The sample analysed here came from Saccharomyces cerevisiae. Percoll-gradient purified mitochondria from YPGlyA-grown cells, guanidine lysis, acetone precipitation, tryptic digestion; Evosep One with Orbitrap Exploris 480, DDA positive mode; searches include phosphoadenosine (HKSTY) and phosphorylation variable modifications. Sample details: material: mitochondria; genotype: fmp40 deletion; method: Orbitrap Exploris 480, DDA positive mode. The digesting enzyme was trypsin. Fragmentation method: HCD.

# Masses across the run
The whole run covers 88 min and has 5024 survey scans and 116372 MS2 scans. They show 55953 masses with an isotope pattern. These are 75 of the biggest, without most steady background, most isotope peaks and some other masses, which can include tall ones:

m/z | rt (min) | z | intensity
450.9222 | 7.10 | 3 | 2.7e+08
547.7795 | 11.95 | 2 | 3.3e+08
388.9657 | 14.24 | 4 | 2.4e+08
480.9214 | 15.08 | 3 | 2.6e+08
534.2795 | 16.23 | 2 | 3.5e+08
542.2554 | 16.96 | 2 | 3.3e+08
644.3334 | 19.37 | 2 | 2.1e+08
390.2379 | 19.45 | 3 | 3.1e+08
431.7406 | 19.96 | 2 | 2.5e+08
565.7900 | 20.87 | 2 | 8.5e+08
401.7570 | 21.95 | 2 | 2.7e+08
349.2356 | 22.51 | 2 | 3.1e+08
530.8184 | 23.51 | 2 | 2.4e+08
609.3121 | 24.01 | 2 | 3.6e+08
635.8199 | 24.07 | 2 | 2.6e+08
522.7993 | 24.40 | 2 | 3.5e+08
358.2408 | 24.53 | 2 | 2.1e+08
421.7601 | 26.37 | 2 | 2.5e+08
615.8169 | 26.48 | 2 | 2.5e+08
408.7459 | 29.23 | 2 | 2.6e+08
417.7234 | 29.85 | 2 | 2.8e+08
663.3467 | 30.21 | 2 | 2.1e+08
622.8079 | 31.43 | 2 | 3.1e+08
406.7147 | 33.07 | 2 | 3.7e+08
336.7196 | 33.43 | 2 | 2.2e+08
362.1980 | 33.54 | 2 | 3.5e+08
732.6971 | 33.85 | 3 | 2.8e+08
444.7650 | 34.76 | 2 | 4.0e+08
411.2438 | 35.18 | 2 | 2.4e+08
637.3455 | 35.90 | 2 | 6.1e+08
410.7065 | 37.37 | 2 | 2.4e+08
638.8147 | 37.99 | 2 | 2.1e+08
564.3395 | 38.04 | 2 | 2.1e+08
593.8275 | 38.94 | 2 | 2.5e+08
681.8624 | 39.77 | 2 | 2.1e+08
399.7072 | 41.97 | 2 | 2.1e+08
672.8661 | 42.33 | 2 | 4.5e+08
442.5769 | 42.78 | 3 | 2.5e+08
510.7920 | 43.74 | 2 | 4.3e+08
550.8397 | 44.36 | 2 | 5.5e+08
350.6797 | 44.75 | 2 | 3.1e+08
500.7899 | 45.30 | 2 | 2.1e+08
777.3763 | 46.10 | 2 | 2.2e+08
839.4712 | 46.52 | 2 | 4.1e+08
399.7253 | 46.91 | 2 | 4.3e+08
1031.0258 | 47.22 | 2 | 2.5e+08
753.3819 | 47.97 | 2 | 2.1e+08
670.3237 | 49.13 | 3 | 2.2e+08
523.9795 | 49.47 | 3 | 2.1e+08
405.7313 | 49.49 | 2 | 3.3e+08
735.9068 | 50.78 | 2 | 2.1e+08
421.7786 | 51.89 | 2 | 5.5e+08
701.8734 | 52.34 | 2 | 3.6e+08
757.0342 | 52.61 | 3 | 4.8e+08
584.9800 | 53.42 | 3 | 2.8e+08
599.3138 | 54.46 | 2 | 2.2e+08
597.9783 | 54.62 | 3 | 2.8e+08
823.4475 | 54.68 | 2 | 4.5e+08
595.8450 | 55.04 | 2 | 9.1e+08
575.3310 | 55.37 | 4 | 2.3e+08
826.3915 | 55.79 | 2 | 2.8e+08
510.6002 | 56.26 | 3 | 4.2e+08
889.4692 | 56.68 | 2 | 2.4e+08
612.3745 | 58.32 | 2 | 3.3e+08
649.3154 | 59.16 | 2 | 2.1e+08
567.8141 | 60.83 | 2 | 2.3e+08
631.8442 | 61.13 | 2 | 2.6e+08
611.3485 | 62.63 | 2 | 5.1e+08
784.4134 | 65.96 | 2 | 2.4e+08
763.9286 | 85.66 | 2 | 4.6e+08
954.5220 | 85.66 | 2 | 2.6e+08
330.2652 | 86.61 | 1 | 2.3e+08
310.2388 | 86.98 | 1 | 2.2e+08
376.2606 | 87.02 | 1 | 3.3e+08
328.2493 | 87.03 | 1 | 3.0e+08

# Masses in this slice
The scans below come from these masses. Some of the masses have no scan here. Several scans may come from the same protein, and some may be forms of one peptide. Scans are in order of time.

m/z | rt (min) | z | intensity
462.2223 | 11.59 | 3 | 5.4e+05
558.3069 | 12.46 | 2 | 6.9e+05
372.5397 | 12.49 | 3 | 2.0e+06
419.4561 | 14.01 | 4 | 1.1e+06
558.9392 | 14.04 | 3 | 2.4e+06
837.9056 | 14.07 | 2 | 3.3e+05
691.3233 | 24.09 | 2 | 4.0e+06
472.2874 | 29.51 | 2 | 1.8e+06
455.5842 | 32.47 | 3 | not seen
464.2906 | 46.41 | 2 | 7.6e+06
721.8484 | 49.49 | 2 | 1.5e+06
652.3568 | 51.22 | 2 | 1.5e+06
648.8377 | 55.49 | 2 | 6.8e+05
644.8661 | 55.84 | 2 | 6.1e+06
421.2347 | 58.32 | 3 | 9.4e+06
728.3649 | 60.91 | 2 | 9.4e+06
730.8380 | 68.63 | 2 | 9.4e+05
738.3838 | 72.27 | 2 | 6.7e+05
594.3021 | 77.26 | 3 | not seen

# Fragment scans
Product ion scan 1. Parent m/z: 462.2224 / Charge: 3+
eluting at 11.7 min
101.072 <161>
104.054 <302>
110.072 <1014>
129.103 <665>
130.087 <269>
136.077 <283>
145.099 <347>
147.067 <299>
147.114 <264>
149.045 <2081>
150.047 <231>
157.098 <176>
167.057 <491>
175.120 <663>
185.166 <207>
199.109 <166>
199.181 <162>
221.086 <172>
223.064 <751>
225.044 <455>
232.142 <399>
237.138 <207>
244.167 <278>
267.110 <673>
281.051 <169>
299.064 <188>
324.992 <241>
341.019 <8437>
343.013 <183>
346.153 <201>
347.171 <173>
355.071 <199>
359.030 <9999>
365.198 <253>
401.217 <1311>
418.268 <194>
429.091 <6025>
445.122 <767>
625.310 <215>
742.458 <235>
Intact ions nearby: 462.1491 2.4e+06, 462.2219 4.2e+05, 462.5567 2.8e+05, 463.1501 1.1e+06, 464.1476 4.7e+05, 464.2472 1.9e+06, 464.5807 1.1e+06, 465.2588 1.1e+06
Suggested sequence: LNHLM[Oxidation]NNMPER
Probability correct: 0.85
Close rivals: LNHLMNNM[Oxidation]PER [0.05]
The doubt is over which residue is modified.
From: Mitochondrial chaperone BCS1 (BCS1, P32839)
Interpreted peaks (top candidate): {"104.054": "immonium M", "110.072": "immonium H", "175.120": "y1", "365.198": "b3", "401.217": "y3", "625.310": "b5"}

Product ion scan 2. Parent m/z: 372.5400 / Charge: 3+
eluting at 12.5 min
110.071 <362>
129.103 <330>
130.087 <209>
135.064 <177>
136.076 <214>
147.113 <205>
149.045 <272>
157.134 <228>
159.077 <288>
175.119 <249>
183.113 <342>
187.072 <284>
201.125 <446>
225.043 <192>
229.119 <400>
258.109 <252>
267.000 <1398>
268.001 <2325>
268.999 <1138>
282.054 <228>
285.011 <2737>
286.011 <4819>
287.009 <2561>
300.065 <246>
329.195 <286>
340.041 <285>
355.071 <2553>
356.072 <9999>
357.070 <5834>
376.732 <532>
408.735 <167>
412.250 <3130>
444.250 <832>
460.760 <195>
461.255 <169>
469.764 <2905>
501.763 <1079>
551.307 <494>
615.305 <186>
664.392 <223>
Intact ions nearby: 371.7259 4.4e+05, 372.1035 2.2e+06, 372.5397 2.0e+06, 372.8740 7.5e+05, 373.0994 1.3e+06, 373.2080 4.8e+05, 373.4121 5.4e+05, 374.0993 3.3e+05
Suggested sequence: LDAAIM[Oxidation]RPGR
Probability correct: 0.90
From: Mitochondrial chaperone BCS1 (BCS1, P32839)
Interpreted peaks: {"175.119": "y1", "201.125": "a2", "229.119": "b2", "329.195": "y3", "376.732": "y7-CH4SO++", "408.735": "y7++", "412.250": "y8-CH4SO++", "444.250": "y8++", "469.764": "y9-CH4SO++", "501.763": "y9++", "615.305": "y5-NH3"}

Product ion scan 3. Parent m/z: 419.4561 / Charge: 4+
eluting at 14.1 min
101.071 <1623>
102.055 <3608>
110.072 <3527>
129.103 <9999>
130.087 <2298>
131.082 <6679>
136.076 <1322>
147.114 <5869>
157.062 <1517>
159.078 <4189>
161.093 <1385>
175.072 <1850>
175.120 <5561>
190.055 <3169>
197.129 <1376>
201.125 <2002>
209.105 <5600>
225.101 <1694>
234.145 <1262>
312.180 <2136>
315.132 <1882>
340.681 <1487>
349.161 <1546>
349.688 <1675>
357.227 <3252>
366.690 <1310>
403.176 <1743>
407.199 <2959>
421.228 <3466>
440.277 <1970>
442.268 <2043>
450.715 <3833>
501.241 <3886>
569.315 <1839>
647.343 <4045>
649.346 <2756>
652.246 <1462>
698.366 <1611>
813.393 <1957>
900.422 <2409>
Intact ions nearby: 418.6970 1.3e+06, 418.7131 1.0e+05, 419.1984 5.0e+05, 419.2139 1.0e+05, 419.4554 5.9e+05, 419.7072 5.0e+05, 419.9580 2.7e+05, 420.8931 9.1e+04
Suggested sequence: SASSLDLTSDEEKHR
Probability correct: 0.99
From: Phosphatidylserine decarboxylase proenzyme 1, mitochondrial (PSD1, P39006)
Interpreted peaks: {"102.055": "immonium E", "110.072": "immonium H", "131.082": "a2", "157.062": "internal-SS-H2O", "159.078": "b2", "175.072": "internal-SS", "175.120": "y1", "201.125": "internal-SL", "312.180": "y2", "315.132": "b4-H2O", "340.681": "y5-H2O++", "349.688": "y5++", "407.199": "y6++", "440.277": "y3", "450.715": "y7++", "501.241": "y8++", "569.315": "y4", "698.366": "y5", "813.393": "y6", "900.422": "y7"}

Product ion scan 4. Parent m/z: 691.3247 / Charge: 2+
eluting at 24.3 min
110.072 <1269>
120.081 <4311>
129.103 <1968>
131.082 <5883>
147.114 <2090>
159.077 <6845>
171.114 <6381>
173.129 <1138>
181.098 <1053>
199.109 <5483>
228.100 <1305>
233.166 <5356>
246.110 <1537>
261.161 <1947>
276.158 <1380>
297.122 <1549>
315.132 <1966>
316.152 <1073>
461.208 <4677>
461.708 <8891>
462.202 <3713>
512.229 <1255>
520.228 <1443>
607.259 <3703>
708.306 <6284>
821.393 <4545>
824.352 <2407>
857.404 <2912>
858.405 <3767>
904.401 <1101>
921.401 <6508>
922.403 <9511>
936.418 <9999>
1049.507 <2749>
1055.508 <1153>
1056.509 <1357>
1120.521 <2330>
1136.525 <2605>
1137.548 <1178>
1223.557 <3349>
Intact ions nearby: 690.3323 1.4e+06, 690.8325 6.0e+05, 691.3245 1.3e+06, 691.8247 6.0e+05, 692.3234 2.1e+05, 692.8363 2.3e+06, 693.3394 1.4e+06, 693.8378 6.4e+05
Compared with scan 3, the neutral mass is about 293.16 Da lighter. The peaks in common include scan 3's b2. Shifted by that mass: scan 3's y3 to 147.114 (y1 here), y4 to 276.158 (y2 here), y6 to 520.228 (y4 here), y7 to 607.259 (y5 here).
Suggested sequence: SASSLDLTSDEEK
Probability correct: 0.99
From: Phosphatidylserine decarboxylase proenzyme 1, mitochondrial (PSD1, P39006)
Interpreted peaks: {"129.103": "y1-H2O", "131.082": "a2", "147.114": "y1", "159.077": "b2", "228.100": "b3-H2O", "246.110": "b3", "276.158": "y2", "315.132": "b4-H2O", "316.152": "internal-SLD", "520.228": "y4", "607.259": "y5", "708.306": "y6", "821.393": "y7", "936.418": "y8", "1049.507": "y9", "1136.525": "y10", "1223.557": "y11"}

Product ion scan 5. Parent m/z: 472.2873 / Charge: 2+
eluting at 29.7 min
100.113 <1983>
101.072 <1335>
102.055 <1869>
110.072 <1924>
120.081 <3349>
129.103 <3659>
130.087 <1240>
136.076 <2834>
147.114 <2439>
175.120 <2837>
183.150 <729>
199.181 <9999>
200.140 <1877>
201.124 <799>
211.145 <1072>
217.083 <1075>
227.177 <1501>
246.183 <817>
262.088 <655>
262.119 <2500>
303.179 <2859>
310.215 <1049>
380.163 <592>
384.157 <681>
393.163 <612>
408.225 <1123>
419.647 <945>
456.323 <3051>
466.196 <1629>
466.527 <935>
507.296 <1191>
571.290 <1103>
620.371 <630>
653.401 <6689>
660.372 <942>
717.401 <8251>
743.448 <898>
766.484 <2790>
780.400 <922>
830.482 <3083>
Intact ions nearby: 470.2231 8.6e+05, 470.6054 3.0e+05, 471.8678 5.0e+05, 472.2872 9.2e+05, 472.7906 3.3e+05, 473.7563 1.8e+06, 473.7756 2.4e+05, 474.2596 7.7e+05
Suggested sequence: ILGGM[Oxidation]PLVK
Probability correct: 0.99
From: Phosphatidylserine decarboxylase proenzyme 1, mitochondrial (PSD1, P39006)
Interpreted peaks: {"129.103": "y1-H2O", "130.087": "y1-NH3", "147.114": "y1", "199.181": "a2", "227.177": "b2", "246.183": "y2", "262.088": "internal-GGM[Oxidation]", "310.215": "internal-PLV", "456.323": "y4", "653.401": "y7-CH4SO", "660.372": "y6", "717.401": "y7", "766.484": "y8-CH4SO", "830.482": "y8"}

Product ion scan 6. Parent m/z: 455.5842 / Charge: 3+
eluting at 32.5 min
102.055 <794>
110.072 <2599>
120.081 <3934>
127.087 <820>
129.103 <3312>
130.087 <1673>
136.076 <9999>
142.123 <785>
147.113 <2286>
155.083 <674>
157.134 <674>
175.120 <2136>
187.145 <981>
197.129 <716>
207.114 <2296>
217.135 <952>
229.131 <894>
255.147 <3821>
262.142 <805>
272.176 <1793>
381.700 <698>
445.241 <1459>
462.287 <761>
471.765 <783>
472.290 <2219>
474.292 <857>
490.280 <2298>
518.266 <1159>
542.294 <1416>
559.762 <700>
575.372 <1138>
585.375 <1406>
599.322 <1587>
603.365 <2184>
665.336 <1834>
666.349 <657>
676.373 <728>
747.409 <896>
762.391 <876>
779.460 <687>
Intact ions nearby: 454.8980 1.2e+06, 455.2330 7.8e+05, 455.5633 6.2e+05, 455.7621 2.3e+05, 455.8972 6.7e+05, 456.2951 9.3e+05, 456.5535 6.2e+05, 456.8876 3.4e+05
Suggested sequence: RGYLLYGPPGSGK
Probability correct: 0.99
From: Mitochondrial chaperone BCS1 (BCS1, P32839)
Interpreted peaks: {"129.103": "y1-H2O", "130.087": "y1-NH3", "136.076": "immonium Y", "147.113": "y1", "381.700": "y8++", "445.241": "y5", "462.287": "a4", "490.280": "b4", "542.294": "y6", "575.372": "a5", "599.322": "y7", "603.365": "b5", "762.391": "y8"}

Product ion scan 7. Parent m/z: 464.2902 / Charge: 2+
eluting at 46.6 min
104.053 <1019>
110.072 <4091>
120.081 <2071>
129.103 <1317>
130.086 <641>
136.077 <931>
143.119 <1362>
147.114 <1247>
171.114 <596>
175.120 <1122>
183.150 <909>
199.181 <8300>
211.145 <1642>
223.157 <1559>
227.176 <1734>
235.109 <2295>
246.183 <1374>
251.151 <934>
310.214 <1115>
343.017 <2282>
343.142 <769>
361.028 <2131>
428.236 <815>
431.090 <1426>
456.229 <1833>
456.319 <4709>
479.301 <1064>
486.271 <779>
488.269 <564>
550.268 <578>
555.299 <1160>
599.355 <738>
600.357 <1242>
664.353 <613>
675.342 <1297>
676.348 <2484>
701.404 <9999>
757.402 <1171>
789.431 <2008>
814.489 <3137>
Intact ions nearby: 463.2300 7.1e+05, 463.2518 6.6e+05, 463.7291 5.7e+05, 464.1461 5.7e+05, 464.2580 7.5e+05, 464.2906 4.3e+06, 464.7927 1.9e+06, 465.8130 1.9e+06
Relative to scan 5, the neutral mass is about 15.99 Da lighter. Shared peaks include scan 5's b2, y1, y2 and y4. Moved by the same mass: scan 5's y7 to 701.404, y8 to 814.489.
Suggested sequence: ILGGMPLVK
Probability correct: 0.99
From: Phosphatidylserine decarboxylase proenzyme 1, mitochondrial (PSD1, P39006)
Interpreted peaks: {"104.053": "immonium M", "129.103": "y1-H2O", "130.086": "y1-NH3", "143.119": "internal-LG-CO", "147.114": "y1", "171.114": "internal-LG", "183.150": "internal-PL-CO", "199.181": "a2", "211.145": "internal-PL", "227.176": "b2", "246.183": "y2", "310.214": "internal-PLV", "343.142": "internal-GGMP", "456.319": "y4", "701.404": "y7", "814.489": "y8"}

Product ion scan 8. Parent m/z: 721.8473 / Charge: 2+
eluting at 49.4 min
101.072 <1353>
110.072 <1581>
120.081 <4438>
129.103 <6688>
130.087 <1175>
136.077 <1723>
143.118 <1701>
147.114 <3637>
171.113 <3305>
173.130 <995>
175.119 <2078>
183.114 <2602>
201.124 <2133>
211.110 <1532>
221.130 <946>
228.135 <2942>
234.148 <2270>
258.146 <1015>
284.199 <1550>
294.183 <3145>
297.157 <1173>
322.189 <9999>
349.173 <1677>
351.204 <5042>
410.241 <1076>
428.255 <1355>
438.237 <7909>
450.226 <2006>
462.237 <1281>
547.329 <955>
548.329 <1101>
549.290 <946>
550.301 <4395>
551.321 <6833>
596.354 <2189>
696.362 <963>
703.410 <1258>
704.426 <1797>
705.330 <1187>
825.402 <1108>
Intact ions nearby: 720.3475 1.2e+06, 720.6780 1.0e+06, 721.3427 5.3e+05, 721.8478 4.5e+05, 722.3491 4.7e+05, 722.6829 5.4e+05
Suggested sequence: LNFDQEFVTN[Deamidated]SK
Probability correct: 0.99
From: Phosphatidylserine decarboxylase proenzyme 1, mitochondrial (PSD1, P39006)
Interpreted peaks: {"101.072": "immonium Q", "120.081": "immonium F", "129.103": "y1-H2O", "130.087": "y1-NH3", "147.114": "y1", "211.110": "b2-NH3", "228.135": "b2", "234.148": "y2", "349.173": "y3", "450.226": "y4", "549.290": "y5", "696.362": "y6", "825.402": "y7"}

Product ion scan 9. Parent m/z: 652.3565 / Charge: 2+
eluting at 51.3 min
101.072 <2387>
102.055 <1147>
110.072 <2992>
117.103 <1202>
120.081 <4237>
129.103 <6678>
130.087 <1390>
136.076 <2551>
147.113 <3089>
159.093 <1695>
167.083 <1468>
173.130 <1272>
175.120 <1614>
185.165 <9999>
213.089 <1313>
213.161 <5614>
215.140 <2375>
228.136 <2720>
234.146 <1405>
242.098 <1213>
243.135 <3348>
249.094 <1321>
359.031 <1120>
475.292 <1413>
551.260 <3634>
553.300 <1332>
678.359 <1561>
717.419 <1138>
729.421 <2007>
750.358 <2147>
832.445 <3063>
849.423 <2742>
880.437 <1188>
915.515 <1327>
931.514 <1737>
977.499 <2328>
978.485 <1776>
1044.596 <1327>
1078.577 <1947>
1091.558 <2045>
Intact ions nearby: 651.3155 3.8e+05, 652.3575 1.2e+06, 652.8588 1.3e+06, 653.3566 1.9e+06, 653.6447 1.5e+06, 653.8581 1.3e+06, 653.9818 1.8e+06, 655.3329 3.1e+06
Suggested sequence: QMIVDLEIQSK
Probability correct: 0.99
From: Mitochondrial chaperone BCS1 (BCS1, P32839)
Interpreted peaks: {"101.072": "a1", "102.055": "immonium E", "129.103": "y1-H2O", "130.087": "y1-NH3", "147.113": "y1", "234.146": "y2", "242.098": "b2-H2O", "475.292": "y4", "717.419": "y6", "832.445": "y7", "931.514": "y8", "1044.596": "y9"}

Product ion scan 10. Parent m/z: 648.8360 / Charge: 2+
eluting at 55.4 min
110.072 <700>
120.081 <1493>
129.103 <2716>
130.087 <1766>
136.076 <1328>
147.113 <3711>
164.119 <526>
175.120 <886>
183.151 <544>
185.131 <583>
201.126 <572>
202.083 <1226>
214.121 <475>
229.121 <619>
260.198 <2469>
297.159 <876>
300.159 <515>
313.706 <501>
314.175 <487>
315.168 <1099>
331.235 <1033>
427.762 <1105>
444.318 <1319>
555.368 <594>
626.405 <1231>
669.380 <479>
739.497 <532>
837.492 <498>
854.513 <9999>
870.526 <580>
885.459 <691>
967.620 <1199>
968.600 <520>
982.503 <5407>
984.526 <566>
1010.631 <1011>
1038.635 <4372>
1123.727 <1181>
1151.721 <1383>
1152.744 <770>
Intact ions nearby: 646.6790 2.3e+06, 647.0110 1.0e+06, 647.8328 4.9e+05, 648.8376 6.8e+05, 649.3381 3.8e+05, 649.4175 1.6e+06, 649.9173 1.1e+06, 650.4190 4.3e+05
Suggested sequence: NSIPSEFAYLR
Probability correct: 0.99
From: Protein PET130 (PET130, P47065)
Interpreted peaks: {"120.081": "immonium F", "136.076": "immonium Y", "175.120": "y1", "202.083": "b2", "297.159": "b3-H2O", "315.168": "b3", "669.380": "y5", "885.459": "y7", "982.503": "y8"}
Probably mixed in: RIATIALDIALK, 2+, precursor 649.42. Ions: y1 147.113, y2 260.198, y3 331.235, y4 444.318, b5 555.368, b6 626.405, b8 854.513, b10 1038.635, b11 1151.721

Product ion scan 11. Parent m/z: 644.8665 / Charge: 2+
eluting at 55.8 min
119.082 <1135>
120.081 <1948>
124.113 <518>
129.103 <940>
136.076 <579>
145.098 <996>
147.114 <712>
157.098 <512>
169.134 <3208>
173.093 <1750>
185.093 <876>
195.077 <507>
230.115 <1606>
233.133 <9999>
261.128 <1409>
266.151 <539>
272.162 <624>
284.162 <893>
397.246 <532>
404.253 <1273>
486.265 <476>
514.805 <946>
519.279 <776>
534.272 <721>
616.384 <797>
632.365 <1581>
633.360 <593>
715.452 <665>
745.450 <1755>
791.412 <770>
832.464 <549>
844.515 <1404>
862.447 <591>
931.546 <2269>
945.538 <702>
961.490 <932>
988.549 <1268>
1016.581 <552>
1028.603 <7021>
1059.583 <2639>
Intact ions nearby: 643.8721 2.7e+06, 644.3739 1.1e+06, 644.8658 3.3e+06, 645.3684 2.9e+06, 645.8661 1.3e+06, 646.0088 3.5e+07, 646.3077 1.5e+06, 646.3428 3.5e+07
Suggested sequence: M[Oxidation]LPSVILDSGIK
Probability correct: 0.99
From: Mitochondrial chaperone BCS1 (BCS1, P32839)
Interpreted peaks: {"129.103": "y1-H2O", "147.114": "y1", "157.098": "internal-PS-CO", "185.093": "internal-PS", "233.133": "a2", "261.128": "b2", "266.151": "internal-PSV-H2O", "284.162": "internal-PSV", "397.246": "internal-LPSV", "404.253": "y4", "514.805": "y10++", "519.279": "y5", "632.365": "y6", "745.450": "y7", "844.515": "y8", "931.546": "y9", "1028.603": "y10"}

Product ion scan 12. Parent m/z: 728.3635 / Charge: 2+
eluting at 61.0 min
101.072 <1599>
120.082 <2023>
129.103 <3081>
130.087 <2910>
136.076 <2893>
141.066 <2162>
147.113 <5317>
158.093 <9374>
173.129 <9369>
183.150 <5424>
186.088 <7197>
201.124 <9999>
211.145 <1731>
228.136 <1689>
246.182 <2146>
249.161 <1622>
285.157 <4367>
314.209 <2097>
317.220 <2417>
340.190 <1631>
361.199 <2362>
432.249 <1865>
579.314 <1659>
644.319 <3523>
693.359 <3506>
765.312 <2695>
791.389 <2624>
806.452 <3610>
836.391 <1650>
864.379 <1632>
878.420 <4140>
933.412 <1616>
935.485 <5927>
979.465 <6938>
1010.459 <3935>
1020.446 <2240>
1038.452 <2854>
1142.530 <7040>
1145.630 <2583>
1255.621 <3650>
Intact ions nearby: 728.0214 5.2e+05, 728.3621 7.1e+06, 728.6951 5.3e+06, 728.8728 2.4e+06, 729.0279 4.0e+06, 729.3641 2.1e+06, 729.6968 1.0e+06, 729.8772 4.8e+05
Suggested sequence: TVIYTSFGPEWR
Probability correct: 0.90
From: Mitochondrial chaperone BCS1 (BCS1, P32839)
Interpreted peaks: {"120.082": "immonium F", "136.076": "immonium Y", "158.093": "y1-NH3", "173.129": "a2", "201.124": "b2", "314.209": "b3", "361.199": "y2", "644.319": "y5", "791.389": "y6", "878.420": "y7", "979.465": "y8", "1142.530": "y9", "1255.621": "y10"}

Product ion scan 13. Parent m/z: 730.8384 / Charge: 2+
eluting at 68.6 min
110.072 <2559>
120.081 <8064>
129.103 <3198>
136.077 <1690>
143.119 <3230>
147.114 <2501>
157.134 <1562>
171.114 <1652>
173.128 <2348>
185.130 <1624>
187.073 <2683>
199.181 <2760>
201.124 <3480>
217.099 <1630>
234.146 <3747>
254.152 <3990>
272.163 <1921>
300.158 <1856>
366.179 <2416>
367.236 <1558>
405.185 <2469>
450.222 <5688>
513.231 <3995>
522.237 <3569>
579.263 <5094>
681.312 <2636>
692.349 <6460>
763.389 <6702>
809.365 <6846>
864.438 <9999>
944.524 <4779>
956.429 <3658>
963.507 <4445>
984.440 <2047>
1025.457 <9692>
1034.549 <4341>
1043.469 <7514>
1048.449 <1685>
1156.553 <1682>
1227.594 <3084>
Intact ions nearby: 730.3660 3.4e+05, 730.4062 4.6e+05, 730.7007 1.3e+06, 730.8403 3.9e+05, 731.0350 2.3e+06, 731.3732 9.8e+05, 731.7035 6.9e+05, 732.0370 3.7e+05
Suggested sequence: EGILDDVYDFM[Oxidation]K
Probability correct: 0.90
From: Mitochondrial chaperone BCS1 (BCS1, P32839)
Interpreted peaks: {"120.081": "immonium F", "129.103": "y1-H2O", "136.077": "immonium Y", "147.114": "y1", "187.073": "b2", "272.163": "a3", "300.158": "b3", "1048.449": "y8"}
Probably mixed in: DLHPM[Oxidation]AQFSIAVTALESESK, 3+, precursor 730.70. Ions: y2 234.146, b3 366.179, y4 450.222, y5 579.263, y6 692.349, b7 809.365, b8 956.429, b10 1156.553

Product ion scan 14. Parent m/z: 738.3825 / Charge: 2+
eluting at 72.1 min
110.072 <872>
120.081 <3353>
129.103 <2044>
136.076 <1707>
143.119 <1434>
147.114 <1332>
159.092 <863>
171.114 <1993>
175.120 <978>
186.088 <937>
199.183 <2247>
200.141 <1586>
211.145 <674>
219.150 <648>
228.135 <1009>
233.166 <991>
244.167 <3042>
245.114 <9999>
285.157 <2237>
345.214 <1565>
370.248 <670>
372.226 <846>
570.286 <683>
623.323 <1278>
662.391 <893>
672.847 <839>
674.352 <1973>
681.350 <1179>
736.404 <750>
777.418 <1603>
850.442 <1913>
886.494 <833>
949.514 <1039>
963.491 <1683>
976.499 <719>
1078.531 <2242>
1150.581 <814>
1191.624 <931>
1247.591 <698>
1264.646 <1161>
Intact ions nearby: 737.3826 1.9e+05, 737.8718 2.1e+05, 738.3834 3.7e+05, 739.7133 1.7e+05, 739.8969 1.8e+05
Suggested sequence: VANLDWDGFLTPK
Probability correct: 0.99
From: Protein PET130 (PET130, P47065)
Interpreted peaks: {"120.081": "immonium F", "129.103": "y1-H2O", "143.119": "a2", "147.114": "y1", "159.092": "immonium W", "171.114": "b2", "244.167": "y2", "285.157": "b3", "345.214": "y3", "662.391": "y6", "681.350": "b6-H2O", "777.418": "y7", "963.491": "y8", "1078.531": "y9", "1191.624": "y10"}

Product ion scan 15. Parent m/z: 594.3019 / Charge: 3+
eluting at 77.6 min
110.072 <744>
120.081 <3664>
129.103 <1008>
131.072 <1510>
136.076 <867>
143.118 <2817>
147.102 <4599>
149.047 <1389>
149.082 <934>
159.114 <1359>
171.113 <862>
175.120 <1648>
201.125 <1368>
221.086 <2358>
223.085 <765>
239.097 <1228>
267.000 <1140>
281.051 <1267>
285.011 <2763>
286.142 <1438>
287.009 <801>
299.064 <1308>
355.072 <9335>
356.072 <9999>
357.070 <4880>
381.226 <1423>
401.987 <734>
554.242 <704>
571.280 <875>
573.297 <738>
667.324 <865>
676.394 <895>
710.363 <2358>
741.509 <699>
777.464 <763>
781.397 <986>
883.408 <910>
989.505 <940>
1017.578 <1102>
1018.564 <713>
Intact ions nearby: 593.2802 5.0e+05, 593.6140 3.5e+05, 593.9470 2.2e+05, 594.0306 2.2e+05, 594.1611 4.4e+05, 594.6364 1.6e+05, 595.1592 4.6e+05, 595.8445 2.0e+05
Suggested sequence: HFPGDLFSVAPYFQR
Probability correct: 0.90
From: Phosphatidylserine decarboxylase proenzyme 1, mitochondrial (PSD1, P39006)
Interpreted peaks: {"110.072": "immonium H", "120.081": "immonium F", "136.076": "immonium Y", "175.120": "y1", "554.242": "b5", "667.324": "b6", "710.363": "y5", "781.397": "y6", "883.408": "b8-H2O"}

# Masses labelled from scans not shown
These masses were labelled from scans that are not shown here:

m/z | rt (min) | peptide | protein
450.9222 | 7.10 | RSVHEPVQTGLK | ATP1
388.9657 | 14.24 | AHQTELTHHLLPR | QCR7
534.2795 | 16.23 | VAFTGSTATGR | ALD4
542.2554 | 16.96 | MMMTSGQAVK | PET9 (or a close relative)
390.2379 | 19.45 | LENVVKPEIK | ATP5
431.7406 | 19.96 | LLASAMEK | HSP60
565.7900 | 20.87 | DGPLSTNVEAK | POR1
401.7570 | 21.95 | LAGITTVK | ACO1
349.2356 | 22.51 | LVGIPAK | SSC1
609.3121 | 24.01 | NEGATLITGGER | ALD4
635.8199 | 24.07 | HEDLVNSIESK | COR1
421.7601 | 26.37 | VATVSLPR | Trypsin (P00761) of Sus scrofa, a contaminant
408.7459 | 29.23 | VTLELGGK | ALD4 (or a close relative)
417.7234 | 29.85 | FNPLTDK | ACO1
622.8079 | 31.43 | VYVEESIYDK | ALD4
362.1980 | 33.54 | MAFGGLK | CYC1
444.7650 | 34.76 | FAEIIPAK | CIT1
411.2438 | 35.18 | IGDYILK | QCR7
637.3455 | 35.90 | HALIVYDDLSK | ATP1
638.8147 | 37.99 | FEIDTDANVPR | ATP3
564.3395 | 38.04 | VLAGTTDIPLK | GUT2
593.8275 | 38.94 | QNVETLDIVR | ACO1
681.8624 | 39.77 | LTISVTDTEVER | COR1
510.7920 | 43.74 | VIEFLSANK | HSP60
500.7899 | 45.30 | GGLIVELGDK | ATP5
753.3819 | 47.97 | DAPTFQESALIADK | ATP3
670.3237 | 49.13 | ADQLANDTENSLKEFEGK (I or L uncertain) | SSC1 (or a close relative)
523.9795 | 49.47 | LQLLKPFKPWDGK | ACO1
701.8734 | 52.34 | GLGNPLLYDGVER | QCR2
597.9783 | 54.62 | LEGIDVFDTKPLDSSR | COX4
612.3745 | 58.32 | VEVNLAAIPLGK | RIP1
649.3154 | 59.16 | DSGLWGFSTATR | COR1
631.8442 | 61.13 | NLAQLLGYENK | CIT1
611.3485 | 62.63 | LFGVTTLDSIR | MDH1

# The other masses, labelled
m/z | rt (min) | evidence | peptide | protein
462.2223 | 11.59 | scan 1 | LNHLM[Oxidation]NNMPER (site uncertain) | BCS1
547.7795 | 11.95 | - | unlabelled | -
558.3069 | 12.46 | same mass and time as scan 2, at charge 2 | LDAAIM[Oxidation]RPGR | BCS1
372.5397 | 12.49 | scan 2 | LDAAIM[Oxidation]RPGR | BCS1
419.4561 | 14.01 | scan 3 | SASSLDLTSDEEKHR | PSD1
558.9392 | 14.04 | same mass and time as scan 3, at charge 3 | SASSLDLTSDEEKHR | PSD1
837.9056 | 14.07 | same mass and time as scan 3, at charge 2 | SASSLDLTSDEEKHR | PSD1
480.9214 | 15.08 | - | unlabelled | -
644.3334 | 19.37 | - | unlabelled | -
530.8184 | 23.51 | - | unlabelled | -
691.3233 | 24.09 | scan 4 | SASSLDLTSDEEK | PSD1
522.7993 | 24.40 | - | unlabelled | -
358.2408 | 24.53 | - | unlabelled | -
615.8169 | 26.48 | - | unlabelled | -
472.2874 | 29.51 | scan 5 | ILGGM[Oxidation]PLVK | PSD1
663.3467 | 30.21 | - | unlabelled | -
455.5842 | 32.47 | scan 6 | RGYLLYGPPGSGK | BCS1
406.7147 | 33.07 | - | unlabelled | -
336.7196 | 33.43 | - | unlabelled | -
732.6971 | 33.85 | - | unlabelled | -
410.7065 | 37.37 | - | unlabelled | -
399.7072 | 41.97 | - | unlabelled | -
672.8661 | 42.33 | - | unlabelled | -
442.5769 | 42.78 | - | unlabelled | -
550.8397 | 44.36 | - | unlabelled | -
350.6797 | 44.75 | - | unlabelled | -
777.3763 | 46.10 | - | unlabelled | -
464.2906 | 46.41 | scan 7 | ILGGMPLVK | PSD1
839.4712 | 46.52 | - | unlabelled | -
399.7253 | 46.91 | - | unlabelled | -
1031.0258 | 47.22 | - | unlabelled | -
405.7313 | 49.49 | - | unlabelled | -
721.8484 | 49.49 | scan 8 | LNFDQEFVTN[Deamidated]SK | PSD1
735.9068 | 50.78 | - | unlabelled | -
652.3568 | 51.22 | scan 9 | QMIVDLEIQSK | BCS1
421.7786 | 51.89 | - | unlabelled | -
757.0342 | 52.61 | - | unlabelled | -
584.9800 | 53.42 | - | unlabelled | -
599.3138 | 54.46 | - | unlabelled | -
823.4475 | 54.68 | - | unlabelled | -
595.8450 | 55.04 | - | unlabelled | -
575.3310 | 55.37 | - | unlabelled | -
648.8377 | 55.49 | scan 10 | NSIPSEFAYLR | PET130
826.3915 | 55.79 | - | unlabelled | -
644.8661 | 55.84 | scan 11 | M[Oxidation]LPSVILDSGIK | BCS1
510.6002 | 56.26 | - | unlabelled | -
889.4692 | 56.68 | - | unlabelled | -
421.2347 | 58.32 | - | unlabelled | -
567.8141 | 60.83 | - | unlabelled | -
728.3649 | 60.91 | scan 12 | TVIYTSFGPEWR | BCS1
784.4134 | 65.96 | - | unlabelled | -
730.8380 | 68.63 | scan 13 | EGILDDVYDFM[Oxidation]K | BCS1
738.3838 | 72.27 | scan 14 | VANLDWDGFLTPK | PET130
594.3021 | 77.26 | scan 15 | HFPGDLFSVAPYFQR | PSD1
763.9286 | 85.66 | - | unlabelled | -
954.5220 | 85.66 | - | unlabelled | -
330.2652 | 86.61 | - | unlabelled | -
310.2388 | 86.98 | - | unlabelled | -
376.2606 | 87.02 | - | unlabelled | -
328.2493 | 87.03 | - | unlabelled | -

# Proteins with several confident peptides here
- Scans 1, 2, 6, 9, 11, 12 and 13: 7 peptides of Mitochondrial chaperone BCS1 (BCS1, P32839). These scans cover residues 82-92, 203-214, 224-247, 261-273, 303-313 and 370-379 of its 456 residues.
- Scans 3, 4, 5, 7, 8 and 15: 5 peptides of Phosphatidylserine decarboxylase proenzyme 1, mitochondrial (PSD1, P39006). These scans cover residues 251-265, 360-374, 412-423 and 444-452 of its 500 residues.
- Scans 10 and 14: 2 peptides of Protein PET130 (PET130, P47065). These scans cover residues 191-201 and 294-306 of its 347 residues.